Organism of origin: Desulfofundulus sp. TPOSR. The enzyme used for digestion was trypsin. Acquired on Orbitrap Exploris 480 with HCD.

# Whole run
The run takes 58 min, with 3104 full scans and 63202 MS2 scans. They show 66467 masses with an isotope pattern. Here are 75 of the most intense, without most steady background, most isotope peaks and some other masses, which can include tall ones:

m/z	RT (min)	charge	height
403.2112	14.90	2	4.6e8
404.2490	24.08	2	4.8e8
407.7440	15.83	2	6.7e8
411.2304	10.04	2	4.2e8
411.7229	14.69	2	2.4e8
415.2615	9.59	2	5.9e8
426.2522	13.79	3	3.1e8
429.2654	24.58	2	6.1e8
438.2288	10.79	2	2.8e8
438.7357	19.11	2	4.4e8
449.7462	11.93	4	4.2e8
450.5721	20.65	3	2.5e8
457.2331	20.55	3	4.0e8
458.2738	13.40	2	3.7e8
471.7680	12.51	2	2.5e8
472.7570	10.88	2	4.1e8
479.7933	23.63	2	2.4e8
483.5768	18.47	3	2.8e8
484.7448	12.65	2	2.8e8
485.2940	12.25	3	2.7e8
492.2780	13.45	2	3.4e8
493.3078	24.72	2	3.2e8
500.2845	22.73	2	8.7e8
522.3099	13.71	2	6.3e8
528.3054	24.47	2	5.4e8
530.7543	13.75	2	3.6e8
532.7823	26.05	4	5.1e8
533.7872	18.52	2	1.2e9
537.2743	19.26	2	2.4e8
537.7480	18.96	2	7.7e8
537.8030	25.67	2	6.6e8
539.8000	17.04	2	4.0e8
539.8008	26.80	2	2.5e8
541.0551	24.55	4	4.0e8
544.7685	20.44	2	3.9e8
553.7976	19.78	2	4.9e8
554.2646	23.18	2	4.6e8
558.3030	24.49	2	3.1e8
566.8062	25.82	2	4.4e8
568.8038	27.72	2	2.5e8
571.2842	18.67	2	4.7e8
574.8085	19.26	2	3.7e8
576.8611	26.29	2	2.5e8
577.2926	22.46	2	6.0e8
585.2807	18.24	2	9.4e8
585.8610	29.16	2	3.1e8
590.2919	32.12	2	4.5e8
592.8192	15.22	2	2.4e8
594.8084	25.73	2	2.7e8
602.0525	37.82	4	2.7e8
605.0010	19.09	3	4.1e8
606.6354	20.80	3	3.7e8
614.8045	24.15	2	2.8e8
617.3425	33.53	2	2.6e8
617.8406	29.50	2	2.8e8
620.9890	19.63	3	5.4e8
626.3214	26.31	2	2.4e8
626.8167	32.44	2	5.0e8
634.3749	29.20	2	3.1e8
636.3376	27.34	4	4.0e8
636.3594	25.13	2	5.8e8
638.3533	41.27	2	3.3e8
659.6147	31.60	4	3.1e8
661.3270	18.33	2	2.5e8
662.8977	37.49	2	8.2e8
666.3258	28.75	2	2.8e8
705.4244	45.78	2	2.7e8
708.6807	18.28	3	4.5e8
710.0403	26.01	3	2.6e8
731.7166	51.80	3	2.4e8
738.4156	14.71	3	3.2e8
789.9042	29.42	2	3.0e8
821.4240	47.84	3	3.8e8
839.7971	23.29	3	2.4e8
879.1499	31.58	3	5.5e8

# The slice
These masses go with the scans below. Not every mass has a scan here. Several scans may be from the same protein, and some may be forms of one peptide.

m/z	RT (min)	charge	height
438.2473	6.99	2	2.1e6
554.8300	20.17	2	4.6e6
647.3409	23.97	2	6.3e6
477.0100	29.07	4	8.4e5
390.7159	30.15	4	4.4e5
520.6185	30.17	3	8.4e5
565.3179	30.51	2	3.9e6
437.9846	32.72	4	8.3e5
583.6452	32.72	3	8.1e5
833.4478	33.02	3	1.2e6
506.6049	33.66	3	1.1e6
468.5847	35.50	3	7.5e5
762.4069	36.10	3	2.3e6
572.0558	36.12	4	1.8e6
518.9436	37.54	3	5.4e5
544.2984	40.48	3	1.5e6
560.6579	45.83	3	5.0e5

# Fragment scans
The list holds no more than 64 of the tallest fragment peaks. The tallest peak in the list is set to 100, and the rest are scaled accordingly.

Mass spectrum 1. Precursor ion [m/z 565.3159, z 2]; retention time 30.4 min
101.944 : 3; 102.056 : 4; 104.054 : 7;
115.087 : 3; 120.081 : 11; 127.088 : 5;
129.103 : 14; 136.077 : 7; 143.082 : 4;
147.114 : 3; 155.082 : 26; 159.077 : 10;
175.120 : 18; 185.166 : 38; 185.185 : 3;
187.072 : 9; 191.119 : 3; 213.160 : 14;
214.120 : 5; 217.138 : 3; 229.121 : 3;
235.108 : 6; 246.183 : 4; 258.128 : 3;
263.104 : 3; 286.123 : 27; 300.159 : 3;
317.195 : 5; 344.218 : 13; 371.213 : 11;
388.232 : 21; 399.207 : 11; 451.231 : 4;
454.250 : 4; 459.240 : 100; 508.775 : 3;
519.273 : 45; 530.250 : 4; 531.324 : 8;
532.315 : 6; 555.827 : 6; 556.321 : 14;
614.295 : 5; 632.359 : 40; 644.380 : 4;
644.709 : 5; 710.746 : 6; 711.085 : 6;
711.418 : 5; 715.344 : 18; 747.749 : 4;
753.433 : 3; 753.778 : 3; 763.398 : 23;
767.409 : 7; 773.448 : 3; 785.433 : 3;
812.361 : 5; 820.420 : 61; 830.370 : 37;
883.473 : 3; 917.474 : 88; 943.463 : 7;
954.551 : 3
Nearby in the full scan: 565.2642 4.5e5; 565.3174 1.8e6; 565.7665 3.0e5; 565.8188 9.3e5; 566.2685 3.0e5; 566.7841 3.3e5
Fragment assignments: 459.240: y9^2 | 917.474: y9 | 820.420: y8 | 519.273: y5 | 632.359: y6 | 185.166: a2 | 286.123: PGM internal | 155.082: PG internal | 763.398: y7 | 388.232: y4 | 175.120: y1 | 213.160: b2 | 399.207: PGML internal | 104.054: immonium M | 214.120: AAA internal | 317.195: y3 | 127.088: PG-CO internal | 143.082: AA internal | 530.250: PGMLM internal | 115.087: AA-CO internal | 508.775: y10^2
Matches:
1) IVPGMLMAAAR, confident, 99%
Protein: Dihydroxy-acid dehydratase (ilvD, A0A1M6E5L9, Desulfofundulus thermosubterraneus)
Another precursor seems to contribute: DAIDTYFER, 2+, precursor 565.26. Ions: 187.072: b2 | 300.159: b3 | 451.231: y3 | 614.295: y4 | 715.344: y5 | 830.370: y6 | 943.463: y7

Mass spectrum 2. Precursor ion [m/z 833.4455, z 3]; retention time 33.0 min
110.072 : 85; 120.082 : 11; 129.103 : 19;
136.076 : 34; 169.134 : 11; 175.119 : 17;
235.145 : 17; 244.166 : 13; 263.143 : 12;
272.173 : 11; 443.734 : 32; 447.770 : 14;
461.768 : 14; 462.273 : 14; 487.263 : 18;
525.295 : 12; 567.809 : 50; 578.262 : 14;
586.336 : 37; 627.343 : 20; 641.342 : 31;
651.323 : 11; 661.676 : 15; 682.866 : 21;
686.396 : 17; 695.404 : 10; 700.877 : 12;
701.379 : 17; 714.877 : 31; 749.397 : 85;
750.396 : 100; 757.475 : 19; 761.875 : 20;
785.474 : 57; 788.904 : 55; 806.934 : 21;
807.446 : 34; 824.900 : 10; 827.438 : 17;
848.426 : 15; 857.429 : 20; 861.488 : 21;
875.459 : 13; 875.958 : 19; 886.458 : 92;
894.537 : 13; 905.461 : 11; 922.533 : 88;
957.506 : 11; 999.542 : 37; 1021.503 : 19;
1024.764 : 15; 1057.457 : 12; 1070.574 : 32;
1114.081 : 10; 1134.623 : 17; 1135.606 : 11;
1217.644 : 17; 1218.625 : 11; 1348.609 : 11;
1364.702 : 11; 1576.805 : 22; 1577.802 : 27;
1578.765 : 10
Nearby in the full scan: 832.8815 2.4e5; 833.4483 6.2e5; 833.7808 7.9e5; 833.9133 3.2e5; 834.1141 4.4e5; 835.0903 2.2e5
Fragment assignments: 750.396: b13^2 | 886.458: y7 | 922.533: b8 | 749.397: y6 | 110.072: immonium H | 785.474: b7 | 788.904: y13^2 | 567.809: b10^2 | 999.542: y8 | 586.336: y5 | 136.076: immonium Y | 443.734: y7^2 | 1070.574: y9 | 641.342: b11^2 | 714.877: b12^2 | 1577.802: y13 iso1 | 1576.805: y13 | 806.934: b14^2 | 682.866: y11^2 | 857.429: y14^2 | 875.958: b15^2 iso1 | 757.475: a7 | 487.263: y4 | 686.396: b6 | 827.438: prec-H2O^3 | 1134.623: b10 | 1217.644: y10 | 175.119: y1 | 848.426: y14-H2O^2 | 462.273: b8^2 iso1 | 578.262: PDFFA internal | 461.768: b8^2 | 894.537: a8 | 875.459: b15^2 | 120.082: immonium F | 272.173: y2 | 1364.702: y11 | 1114.081: b19^2
Matches:
1) GRLPVYVHPDFFALHYVSQPR, confident, 99%
Protein: 7,8-dihydropterin-6-yl-methyl-4-(Beta-D-ribofuranosyl)aminobenzene 5'-phosphate synthase (SAMN02745219_02672, A0A1M6JQZ3, Desulfofundulus thermosubterraneus)

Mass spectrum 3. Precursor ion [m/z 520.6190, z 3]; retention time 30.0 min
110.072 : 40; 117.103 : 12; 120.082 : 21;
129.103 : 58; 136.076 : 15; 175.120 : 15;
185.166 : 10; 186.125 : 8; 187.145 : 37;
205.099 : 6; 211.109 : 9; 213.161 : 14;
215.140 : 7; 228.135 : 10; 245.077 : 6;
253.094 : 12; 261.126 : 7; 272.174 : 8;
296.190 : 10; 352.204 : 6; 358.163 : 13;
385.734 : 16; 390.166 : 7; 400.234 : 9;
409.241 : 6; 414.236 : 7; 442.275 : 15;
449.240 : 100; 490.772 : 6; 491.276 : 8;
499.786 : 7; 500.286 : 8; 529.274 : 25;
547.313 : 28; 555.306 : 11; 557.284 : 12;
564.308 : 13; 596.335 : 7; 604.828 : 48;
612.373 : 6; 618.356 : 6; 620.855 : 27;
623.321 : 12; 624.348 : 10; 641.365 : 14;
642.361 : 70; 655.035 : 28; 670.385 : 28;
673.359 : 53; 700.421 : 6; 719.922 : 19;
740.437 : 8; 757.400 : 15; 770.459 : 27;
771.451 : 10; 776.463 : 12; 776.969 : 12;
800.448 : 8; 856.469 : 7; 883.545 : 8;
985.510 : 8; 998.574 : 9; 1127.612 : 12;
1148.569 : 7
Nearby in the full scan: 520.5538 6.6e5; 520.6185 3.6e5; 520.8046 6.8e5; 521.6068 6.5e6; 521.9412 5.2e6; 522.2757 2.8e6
Fragment assignments: 449.240: y10^3 | 673.359: y10^2 | 604.828: y9^2 | 110.072: immonium H | 187.145: a2 | 547.313: y8^2 | 120.082: immonium F | 136.076: immonium Y | 175.120: y1 | 296.190: y4^2 | 400.234: y6-H2O^2 | 800.448: y6-NH3 | 491.276: y7^2 iso1 | 215.140: b2 | 390.166: YPE internal | 352.204: b3 | 490.772: y7^2 | 409.241: y6^2
Matches:
1) TLHDLYPELFRR, confident, 99%
Protein: Adenine-specific DNA methylase, contains a Zn-ribbon domain (SAMN02745219_00716, A0A1M6CPJ4, Desulfofundulus thermosubterraneus)
Another precursor seems to contribute: VQDGKIVVLEDLKLEQPR, 4+, precursor 520.55. Ions: 228.135: b2 | 272.174: y2 | 529.274: y4 | 641.365: b6 | 642.361: y5 | 740.437: b7 | 770.459: y6 | 883.545: y7 | 998.574: y8 | 1127.612: y9

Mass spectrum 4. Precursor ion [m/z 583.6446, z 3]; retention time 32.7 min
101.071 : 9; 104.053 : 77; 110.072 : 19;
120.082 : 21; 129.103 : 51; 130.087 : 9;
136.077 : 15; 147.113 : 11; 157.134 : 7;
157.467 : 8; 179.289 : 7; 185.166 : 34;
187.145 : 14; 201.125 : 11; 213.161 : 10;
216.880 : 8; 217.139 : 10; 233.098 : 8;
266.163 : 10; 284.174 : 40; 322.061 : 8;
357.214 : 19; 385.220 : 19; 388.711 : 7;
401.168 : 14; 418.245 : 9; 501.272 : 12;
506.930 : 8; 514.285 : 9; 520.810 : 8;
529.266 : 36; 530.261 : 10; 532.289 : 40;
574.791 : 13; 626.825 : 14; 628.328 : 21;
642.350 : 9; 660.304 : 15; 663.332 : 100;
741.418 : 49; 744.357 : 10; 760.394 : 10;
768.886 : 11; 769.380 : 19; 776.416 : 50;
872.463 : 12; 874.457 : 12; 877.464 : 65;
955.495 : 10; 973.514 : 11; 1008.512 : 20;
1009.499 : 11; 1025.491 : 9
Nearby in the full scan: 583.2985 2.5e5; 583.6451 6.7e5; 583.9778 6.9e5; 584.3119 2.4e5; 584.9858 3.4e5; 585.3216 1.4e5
Fragment assignments: 663.332: y5 | 104.053: immonium M | 877.464: y7 | 129.103: y1-H2O | 776.416: y6 | 741.418: b7 | 532.289: y4 | 284.174: y2 | 185.166: a2 | 628.328: b6 | 120.082: immonium F | 1008.512: y8 | 110.072: immonium H | 357.214: LKD internal | 385.220: y3 | 401.168: DDGI internal | 872.463: b8 | 768.886: y13^2 | 147.113: y1 | 973.514: b9 | 213.161: b2 | 266.163: y2-H2O | 955.495: b9-H2O | 130.087: y1-NH3 | 514.285: y4-H2O | 233.098: MT internal | 388.711: y6^2
Matches:
1) VLKDDGIMTIMFTHK, confident, 99%
Protein: Adenine-specific DNA methylase, contains a Zn-ribbon domain (SAMN02745219_00716, A0A1M6CPJ4, Desulfofundulus thermosubterraneus)

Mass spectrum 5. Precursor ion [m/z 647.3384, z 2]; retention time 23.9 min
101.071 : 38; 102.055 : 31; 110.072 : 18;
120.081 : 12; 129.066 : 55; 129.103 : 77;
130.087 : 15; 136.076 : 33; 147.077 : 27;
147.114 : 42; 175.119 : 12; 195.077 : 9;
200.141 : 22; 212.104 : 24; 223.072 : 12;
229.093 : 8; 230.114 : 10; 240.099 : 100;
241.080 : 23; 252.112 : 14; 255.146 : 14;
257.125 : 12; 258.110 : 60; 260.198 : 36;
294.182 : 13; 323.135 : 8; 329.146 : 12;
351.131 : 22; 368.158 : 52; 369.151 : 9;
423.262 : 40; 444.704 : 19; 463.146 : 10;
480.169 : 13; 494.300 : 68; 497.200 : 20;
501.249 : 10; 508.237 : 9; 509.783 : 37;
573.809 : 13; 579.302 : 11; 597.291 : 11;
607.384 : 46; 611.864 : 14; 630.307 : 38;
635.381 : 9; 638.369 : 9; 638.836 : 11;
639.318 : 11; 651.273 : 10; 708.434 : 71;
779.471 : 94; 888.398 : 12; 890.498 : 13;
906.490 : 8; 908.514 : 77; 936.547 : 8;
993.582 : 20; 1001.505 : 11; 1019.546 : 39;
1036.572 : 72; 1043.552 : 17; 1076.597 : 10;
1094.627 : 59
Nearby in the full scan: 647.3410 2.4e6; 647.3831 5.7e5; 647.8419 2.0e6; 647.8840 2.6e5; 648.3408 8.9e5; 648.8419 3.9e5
Fragment assignments: 240.099: b2-H2O | 779.471: y7 | 129.103: y1-H2O | 908.514: y8 | 1036.572: y9 | 708.434: y6 | 494.300: y4 | 258.110: b2 | 368.158: b3-H2O | 607.384: y5 | 147.114: y1 | 423.262: y3 | 1019.546: y9-NH3 | 101.071: immonium Q | 509.783: y9-H2O^2 | 260.198: y2 | 136.076: immonium Y | 102.055: a1 | 241.080: b2-NH3 | 497.200: b4-H2O | 130.087: y1-NH3 | 573.809: y10-H2O^2 | 890.498: y8-H2O | 329.146: QEA internal | 257.125: QQ internal | 230.114: a2
Matches:
1) EQQEATIAYLK, confident, 99%
Protein: 7,8-dihydropterin-6-yl-methyl-4-(Beta-D-ribofuranosyl)aminobenzene 5'-phosphate synthase (SAMN02745219_02672, A0A1M6JQZ3, Desulfofundulus thermosubterraneus)

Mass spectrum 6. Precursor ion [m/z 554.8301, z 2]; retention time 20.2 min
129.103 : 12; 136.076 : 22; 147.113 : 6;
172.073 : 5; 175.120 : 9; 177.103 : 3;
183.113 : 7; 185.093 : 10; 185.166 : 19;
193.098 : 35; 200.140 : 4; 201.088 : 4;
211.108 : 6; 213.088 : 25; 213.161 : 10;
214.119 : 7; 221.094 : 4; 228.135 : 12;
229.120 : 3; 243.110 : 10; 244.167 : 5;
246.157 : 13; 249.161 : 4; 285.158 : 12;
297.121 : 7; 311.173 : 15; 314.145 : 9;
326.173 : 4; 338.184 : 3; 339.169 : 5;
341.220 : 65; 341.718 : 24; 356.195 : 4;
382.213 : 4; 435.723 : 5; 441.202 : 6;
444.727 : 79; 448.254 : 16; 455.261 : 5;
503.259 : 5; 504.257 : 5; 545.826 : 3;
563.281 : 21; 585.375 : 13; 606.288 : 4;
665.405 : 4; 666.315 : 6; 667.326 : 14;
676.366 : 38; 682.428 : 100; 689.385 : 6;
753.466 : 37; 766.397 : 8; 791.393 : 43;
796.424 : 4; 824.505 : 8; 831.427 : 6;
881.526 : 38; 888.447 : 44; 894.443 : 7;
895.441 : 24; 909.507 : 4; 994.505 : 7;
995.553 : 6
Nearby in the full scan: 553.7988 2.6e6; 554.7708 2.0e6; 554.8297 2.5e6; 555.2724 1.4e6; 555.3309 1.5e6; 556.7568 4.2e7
Fragment assignments: 682.428: y6 | 881.526: y9 | 753.466: y7 | 341.718: y6^2 | 585.375: y5 | 285.158: b3 | 228.135: b2 | 243.110: NGA internal | 314.145: NGAA internal | 175.120: y1 | 824.505: y8 | 211.108: b2-NH3 | 339.169: b4-NH3 | 665.405: y6-NH3 | 356.195: b4 | 200.140: a2 | 545.826: prec-H2O^2 | 338.184: b4-H2O
Matches:
1) LNGAAPPVTIR, confident, 99%
Protein: Adenine-specific DNA methylase, contains a Zn-ribbon domain (SAMN02745219_00716, A0A1M6CPJ4, Desulfofundulus thermosubterraneus)

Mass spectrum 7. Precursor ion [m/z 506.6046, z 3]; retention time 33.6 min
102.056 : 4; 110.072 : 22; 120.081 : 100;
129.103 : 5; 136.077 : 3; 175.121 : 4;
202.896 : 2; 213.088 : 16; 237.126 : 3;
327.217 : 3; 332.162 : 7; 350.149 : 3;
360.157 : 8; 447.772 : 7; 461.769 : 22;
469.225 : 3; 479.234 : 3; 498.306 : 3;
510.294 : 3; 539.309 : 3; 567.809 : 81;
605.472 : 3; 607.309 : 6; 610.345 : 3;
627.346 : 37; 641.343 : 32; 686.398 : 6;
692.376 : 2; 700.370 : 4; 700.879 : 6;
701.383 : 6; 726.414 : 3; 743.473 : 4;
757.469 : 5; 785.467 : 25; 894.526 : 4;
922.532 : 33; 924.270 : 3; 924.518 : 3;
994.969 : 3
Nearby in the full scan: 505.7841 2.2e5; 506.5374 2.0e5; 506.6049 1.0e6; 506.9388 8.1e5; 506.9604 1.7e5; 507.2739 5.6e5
Relative to scan 2, this peptide measures about 980.52 Da lighter. The peaks in common include that scan's b6, b7, b8, b8^2, b10^2 and b11^2. Shifted by that mass: that scan's y10 to 237.126 (y2 here).
Fragment assignments: 120.081: immonium F | 567.809: b10^2 | 922.532: b8 | 641.343: b11^2 | 785.467: b7 | 461.769: b8^2 | 110.072: immonium H | 213.088: PD internal | 360.157: PDF internal | 686.398: b6 | 237.126: y2 | 327.217: b3 | 136.077: immonium Y | 350.149: HPD internal | 510.294: b9^2
Matches:
1) GRLPVYVHPDFFA, confident, 99%
Protein: 7,8-dihydropterin-6-yl-methyl-4-(Beta-D-ribofuranosyl)aminobenzene 5'-phosphate synthase (SAMN02745219_02672, A0A1M6JQZ3, Desulfofundulus thermosubterraneus)

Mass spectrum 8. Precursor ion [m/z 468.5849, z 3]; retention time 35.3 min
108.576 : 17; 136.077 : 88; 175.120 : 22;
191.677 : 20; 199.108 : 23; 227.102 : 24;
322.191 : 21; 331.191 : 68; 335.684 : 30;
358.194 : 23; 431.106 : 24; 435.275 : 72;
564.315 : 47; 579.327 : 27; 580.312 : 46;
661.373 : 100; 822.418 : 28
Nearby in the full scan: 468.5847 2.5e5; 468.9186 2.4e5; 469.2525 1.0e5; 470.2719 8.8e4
Fragment assignments: 661.373: y5 | 136.077: immonium Y | 435.275: y3 | 331.191: y5^2 | 564.315: y4 | 580.312: b5 | 822.418: b7-H2O | 175.120: y1 | 322.191: y2
Matches:
1) TLHDLYPELFR, confident, 99%
Protein: Adenine-specific DNA methylase, contains a Zn-ribbon domain (SAMN02745219_00716, A0A1M6CPJ4, Desulfofundulus thermosubterraneus)

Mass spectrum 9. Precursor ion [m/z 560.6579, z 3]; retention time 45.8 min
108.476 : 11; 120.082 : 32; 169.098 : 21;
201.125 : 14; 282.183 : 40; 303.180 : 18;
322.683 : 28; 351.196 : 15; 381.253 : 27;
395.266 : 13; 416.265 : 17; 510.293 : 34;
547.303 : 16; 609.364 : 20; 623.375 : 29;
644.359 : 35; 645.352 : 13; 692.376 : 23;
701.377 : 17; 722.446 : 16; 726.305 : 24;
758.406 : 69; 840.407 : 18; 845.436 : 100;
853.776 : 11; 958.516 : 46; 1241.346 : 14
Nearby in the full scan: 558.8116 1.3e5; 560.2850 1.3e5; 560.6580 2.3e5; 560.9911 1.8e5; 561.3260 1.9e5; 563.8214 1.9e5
Fragment assignments: 845.436: y9 | 758.406: y8 | 958.516: y10 | 282.183: IPA internal | 644.359: y6 | 510.293: b5 | 623.375: b6 | 322.683: y6^2 | 381.253: PAIV internal | 169.098: PA internal | 303.180: y3 | 701.377: y7 | 416.265: y4 | 547.303: y5 | 722.446: b7 | 351.196: y7^2 | 201.125: a2 | 395.266: IPAI internal
Matches:
1) LDIPAIVISGGPMLAGR, confident, 99%
Protein: Dihydroxy-acid dehydratase (ilvD, A0A1M6E5L9, Desulfofundulus thermosubterraneus)

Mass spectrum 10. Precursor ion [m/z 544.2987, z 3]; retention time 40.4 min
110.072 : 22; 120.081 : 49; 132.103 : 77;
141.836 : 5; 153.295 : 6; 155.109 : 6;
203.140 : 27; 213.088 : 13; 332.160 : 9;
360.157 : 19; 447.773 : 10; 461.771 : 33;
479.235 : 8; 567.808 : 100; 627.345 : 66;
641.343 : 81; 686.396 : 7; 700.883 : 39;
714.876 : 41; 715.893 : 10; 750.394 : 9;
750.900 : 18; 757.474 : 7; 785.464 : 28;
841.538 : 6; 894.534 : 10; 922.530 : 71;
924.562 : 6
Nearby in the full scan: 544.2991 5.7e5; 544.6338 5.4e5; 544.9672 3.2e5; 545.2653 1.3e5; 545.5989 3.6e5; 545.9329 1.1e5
Compared with scan 7, this peptide measures about 113.08 Da heavier. Recurring here: that scan's b6, b7, b8, b8^2, b10^2 and b11^2.
Fragment assignments: 567.808: b10^2 | 641.343: b11^2 | 132.103: y1 | 922.530: b8 | 120.081: immonium F | 714.876: b12^2 | 461.771: b8^2 | 785.464: b7 | 203.140: y2 | 110.072: immonium H | 360.157: PDF internal | 213.088: PD internal | 894.534: a8 | 750.394: b13^2 | 757.474: a7 | 686.396: b6
Matches:
1) GRLPVYVHPDFFAL, confident, 99%
Protein: 7,8-dihydropterin-6-yl-methyl-4-(Beta-D-ribofuranosyl)aminobenzene 5'-phosphate synthase (SAMN02745219_02672, A0A1M6JQZ3, Desulfofundulus thermosubterraneus)

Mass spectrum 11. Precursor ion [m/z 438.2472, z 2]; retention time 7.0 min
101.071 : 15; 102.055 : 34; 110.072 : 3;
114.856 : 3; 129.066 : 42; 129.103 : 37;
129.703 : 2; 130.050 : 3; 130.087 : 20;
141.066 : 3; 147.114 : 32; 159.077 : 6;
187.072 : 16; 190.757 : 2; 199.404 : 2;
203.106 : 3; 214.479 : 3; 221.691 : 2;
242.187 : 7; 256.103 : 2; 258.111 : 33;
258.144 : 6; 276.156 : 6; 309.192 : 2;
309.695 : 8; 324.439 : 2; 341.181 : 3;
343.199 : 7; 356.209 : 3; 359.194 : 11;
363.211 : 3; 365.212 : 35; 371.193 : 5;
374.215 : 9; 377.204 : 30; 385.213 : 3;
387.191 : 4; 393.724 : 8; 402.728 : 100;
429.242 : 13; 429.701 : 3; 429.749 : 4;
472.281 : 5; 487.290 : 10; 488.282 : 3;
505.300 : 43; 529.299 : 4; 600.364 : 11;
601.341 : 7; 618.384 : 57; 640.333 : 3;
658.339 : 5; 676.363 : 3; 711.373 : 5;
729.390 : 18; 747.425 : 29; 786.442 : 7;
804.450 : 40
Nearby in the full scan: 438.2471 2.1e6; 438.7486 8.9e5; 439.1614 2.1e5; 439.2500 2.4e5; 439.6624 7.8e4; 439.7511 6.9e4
Fragment assignments: 402.728: y7^2 | 618.384: y5 | 505.300: y4 | 129.066: b2 | 804.450: y7 | 129.103: y1-H2O | 365.212: y6-H2O^2 | 102.055: immonium E | 258.111: b3 | 147.114: y1 | 377.204: y3 | 747.425: y6 | 130.087: y1-NH3 | 187.072: GE internal | 101.071: a2 | 429.242: prec-H2O^2 | 359.194: y3-H2O | 487.290: y4-H2O | 374.215: y6^2 | 309.695: y5^2 | 393.724: y7-H2O^2 | 786.442: y7-H2O | 242.187: IK internal | 343.199: a4 | 159.077: GE-CO internal | 276.156: y2 | 258.144: y2-H2O | 711.373: b7-H2O | 472.281: EIKT internal | 371.193: b4
Matches:
1) AGEIKTEK, confident, 99%
Protein: Adenine-specific DNA methylase, contains a Zn-ribbon domain (SAMN02745219_00716, A0A1M6CPJ4, Desulfofundulus thermosubterraneus)

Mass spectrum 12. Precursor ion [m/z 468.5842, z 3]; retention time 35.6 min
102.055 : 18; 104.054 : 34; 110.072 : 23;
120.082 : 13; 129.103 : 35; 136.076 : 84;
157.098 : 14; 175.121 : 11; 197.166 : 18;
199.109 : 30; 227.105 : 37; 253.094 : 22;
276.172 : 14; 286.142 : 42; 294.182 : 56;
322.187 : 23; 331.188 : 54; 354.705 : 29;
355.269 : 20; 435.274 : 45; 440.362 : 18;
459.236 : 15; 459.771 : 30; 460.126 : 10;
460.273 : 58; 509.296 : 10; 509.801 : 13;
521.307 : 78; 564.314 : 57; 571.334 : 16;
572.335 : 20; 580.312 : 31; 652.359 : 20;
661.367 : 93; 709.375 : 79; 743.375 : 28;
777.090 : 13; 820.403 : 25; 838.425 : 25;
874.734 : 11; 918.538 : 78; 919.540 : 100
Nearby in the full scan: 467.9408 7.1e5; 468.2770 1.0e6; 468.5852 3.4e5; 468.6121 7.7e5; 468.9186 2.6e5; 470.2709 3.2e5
The same precursor as scan 8 and at about the same time. Recurring here: that scan's b5, y1, y2, y3, y4, y5 and y5^2.
Fragment assignments: 661.367: y5 | 136.076: immonium Y | 564.314: y4 | 331.188: y5^2 | 435.274: y3 | 580.312: b5 | 743.375: b6 | 110.072: immonium H | 322.187: y2 | 102.055: immonium E | 120.082: immonium F | 175.121: y1
Matches:
1) TLHDLYPELFR, confident, 99%
Protein: Adenine-specific DNA methylase, contains a Zn-ribbon domain (SAMN02745219_00716, A0A1M6CPJ4, Desulfofundulus thermosubterraneus)

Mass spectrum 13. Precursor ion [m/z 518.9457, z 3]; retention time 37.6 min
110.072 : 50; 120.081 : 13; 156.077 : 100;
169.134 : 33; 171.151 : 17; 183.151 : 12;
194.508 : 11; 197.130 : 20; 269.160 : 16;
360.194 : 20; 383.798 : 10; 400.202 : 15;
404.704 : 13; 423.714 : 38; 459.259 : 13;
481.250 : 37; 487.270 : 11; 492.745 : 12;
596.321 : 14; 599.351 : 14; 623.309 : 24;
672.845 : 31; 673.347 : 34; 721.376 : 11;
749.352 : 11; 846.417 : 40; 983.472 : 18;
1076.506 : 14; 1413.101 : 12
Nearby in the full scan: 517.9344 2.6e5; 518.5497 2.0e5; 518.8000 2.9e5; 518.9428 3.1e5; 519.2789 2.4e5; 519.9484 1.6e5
Fragment assignments: 156.077: y1 | 110.072: immonium H | 846.417: y7 | 423.714: y7^2 | 481.250: y12^3 | 673.347: y11^2 iso1 | 169.134: PV-CO internal | 672.845: y11^2 | 623.309: y10^2 | 197.130: PV internal | 360.194: PVY internal | 983.472: y8 | 269.160: y2 | 400.202: YVH internal | 596.321: PVYVH internal | 459.259: PVYV internal | 120.081: immonium F | 183.151: a2 | 749.352: y6 | 721.376: y12^2 | 487.270: y4
Matches:
1) LPVYVHPDFFALH, confident, 99%
Protein: 7,8-dihydropterin-6-yl-methyl-4-(Beta-D-ribofuranosyl)aminobenzene 5'-phosphate synthase (SAMN02745219_02672, A0A1M6JQZ3, Desulfofundulus thermosubterraneus)

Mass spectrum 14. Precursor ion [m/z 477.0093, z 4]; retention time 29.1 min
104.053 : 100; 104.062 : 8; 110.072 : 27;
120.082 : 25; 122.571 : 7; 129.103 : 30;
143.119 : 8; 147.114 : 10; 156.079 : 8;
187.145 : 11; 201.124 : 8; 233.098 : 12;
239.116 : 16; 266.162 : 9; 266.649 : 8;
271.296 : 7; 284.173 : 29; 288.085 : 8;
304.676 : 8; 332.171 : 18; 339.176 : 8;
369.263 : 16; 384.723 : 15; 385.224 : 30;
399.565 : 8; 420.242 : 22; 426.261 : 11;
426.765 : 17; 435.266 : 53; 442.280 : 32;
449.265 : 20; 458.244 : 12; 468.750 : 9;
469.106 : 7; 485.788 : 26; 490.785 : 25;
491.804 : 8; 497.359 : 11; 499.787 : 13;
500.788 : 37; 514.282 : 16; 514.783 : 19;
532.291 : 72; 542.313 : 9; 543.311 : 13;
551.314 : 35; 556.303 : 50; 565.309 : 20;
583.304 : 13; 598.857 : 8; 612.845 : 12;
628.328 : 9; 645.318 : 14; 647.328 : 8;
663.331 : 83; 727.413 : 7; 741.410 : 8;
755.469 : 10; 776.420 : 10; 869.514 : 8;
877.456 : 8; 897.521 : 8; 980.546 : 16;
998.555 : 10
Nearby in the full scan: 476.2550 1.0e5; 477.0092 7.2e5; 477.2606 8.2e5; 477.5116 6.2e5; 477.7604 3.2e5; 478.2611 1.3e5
Relative to scan 4, this peptide measures about 156.10 Da heavier. Recurring here: scan 4's y1, y2, y3, y4, y5, y6 and y7. Shifted by that mass: that scan's b2 to 369.263 (b3 here), b7 to 897.521 (b8 here).
Fragment assignments: 104.053: immonium M | 663.331: y5 | 532.291: y4 | 556.303: b10-H2O^2 | 385.224: y3 | 129.103: y1-H2O | 284.173: y2 | 110.072: immonium H | 120.082: immonium F | 449.265: b8^2 | 565.309: b10^2 | 514.783: b9^2 | 332.171: y5^2 | 239.116: TH internal | 514.282: y4-H2O | 369.263: b3 | 645.318: y5-H2O | 612.845: b11-H2O^2 | 233.098: MT internal | 497.359: b4 | 147.114: y1 | 776.420: y6 | 266.162: y2-H2O | 877.456: y7 | 288.085: DDG internal | 897.521: b8 | 266.649: y4^2 | 647.328: y11^2 | 727.413: b6
Matches:
1) RVLKDDGIMTIMFTHK, confident, 99%
Protein: Adenine-specific DNA methylase, contains a Zn-ribbon domain (SAMN02745219_00716, A0A1M6CPJ4, Desulfofundulus thermosubterraneus)

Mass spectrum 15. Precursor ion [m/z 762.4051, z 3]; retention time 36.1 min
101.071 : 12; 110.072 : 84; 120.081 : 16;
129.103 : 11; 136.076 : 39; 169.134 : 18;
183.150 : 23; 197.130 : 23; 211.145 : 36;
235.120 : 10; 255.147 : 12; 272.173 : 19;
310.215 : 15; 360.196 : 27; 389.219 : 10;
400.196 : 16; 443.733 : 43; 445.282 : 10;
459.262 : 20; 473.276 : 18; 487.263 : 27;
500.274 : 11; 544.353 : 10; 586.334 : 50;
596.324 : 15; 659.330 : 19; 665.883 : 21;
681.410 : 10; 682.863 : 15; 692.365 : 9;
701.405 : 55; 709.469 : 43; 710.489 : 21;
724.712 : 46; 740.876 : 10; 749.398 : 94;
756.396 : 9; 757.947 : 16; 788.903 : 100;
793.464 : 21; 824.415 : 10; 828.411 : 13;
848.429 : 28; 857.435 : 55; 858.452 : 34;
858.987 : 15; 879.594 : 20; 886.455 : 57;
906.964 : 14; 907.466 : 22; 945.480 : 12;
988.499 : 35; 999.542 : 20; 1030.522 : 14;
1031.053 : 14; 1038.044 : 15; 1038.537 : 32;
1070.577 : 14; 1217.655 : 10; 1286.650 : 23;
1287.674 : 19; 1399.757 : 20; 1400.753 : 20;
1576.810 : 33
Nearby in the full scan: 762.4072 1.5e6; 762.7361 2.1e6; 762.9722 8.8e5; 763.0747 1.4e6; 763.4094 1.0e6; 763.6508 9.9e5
Against scan 2, this peptide measures about 213.12 Da lighter. Recurring here: that scan's y7^2, y8, y9, y10, y11^2, y13, y13^2 and y14^2. Moved by the same mass: that scan's b6 to 473.276 (b4 here).
Fragment assignments: 788.903: y13^2 | 749.398: y6 | 110.072: immonium H | 886.455: y7 | 857.435: y14^2 | 586.334: y5 | 724.712: y18^3 | 443.733: y7^2 | 136.076: immonium Y | 211.145: b2 | 988.499: y16^2 | 1576.810: y13 | 1038.537: y17^2 iso1 | 848.429: y14-H2O^2 | 360.196: PVY internal | 487.263: y4 | 1286.650: b11 | 183.150: a2 | 197.130: PV internal | 907.466: y15^2 iso1 | 1400.753: b12 iso1 | 1399.757: b12 | 999.542: y8 | 459.262: PVYV internal | 659.330: y16^3 | 272.173: y2 | 169.134: PV-CO internal | 473.276: b4 | 120.081: immonium F | 1038.044: y17^2 | 682.863: y11^2 | 596.324: PVYVH internal | 310.215: b3 | 906.964: y15^2 | 1070.577: y9 | 255.147: y2-NH3 | 101.071: immonium Q | 500.274: y8^2 | 1217.655: y10 | 235.120: HP internal | 445.282: a4 | 756.396: prec-H2O^3
Matches:
1) LPVYVHPDFFALHYVSQPR, confident, 99%
Protein: 7,8-dihydropterin-6-yl-methyl-4-(Beta-D-ribofuranosyl)aminobenzene 5'-phosphate synthase (SAMN02745219_02672, A0A1M6JQZ3, Desulfofundulus thermosubterraneus)

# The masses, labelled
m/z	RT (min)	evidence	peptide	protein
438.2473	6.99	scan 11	AGEIKTEK	Adenine-specific DNA methylase, contains a Zn-ribbon domain (A0A1M6CPJ4)
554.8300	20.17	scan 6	LNGAAPPVTIR	Adenine-specific DNA methylase, contains a Zn-ribbon domain (A0A1M6CPJ4)
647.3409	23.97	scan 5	EQQEATIAYLK	7,8-dihydropterin-6-yl-methyl-4-(Beta-D-ribofuranosyl)aminobenzene 5'-phosphate synthase (A0A1M6JQZ3)
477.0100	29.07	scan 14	RVLKDDGIMTIMFTHK	Adenine-specific DNA methylase, contains a Zn-ribbon domain (A0A1M6CPJ4)
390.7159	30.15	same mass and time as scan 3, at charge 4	TLHDLYPELFRR	Adenine-specific DNA methylase, contains a Zn-ribbon domain (A0A1M6CPJ4)
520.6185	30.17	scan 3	TLHDLYPELFRR	Adenine-specific DNA methylase, contains a Zn-ribbon domain (A0A1M6CPJ4)
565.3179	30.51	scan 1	IVPGMLMAAAR	ilvD
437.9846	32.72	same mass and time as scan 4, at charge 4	VLKDDGIMTIMFTHK	Adenine-specific DNA methylase, contains a Zn-ribbon domain (A0A1M6CPJ4)
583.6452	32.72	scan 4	VLKDDGIMTIMFTHK	Adenine-specific DNA methylase, contains a Zn-ribbon domain (A0A1M6CPJ4)
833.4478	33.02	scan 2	GRLPVYVHPDFFALHYVSQPR	7,8-dihydropterin-6-yl-methyl-4-(Beta-D-ribofuranosyl)aminobenzene 5'-phosphate synthase (A0A1M6JQZ3)
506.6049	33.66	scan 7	GRLPVYVHPDFFA	7,8-dihydropterin-6-yl-methyl-4-(Beta-D-ribofuranosyl)aminobenzene 5'-phosphate synthase (A0A1M6JQZ3)
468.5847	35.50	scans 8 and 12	TLHDLYPELFR	Adenine-specific DNA methylase, contains a Zn-ribbon domain (A0A1M6CPJ4)
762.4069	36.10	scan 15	LPVYVHPDFFALHYVSQPR	7,8-dihydropterin-6-yl-methyl-4-(Beta-D-ribofuranosyl)aminobenzene 5'-phosphate synthase (A0A1M6JQZ3)
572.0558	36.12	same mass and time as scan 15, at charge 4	LPVYVHPDFFALHYVSQPR	7,8-dihydropterin-6-yl-methyl-4-(Beta-D-ribofuranosyl)aminobenzene 5'-phosphate synthase (A0A1M6JQZ3)
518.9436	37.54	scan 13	LPVYVHPDFFALH	7,8-dihydropterin-6-yl-methyl-4-(Beta-D-ribofuranosyl)aminobenzene 5'-phosphate synthase (A0A1M6JQZ3)
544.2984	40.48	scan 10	GRLPVYVHPDFFAL	7,8-dihydropterin-6-yl-methyl-4-(Beta-D-ribofuranosyl)aminobenzene 5'-phosphate synthase (A0A1M6JQZ3)
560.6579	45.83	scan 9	LDIPAIVISGGPMLAGR	ilvD

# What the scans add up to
- Scans 1 and 9: 2 peptides of Dihydroxy-acid dehydratase (ilvD, A0A1M6E5L9, Desulfofundulus thermosubterraneus). These scans cover residues 122-149 of its 552 residues.
- Scans 2, 5, 7, 10, 13 and 15: 6 peptides of 7,8-dihydropterin-6-yl-methyl-4-(Beta-D-ribofuranosyl)aminobenzene 5'-phosphate synthase (SAMN02745219_02672, A0A1M6JQZ3, Desulfofundulus thermosubterraneus). These scans cover residues 83-103 and 224-234 of its 282 residues.
- Scans 3, 4, 6, 8, 11, 12 and 14: 6 peptides of Adenine-specific DNA methylase, contains a Zn-ribbon domain (SAMN02745219_00716, A0A1M6CPJ4, Desulfofundulus thermosubterraneus). These scans cover residues 464-471, 646-656, 699-710 and 749-764 of its 1077 residues.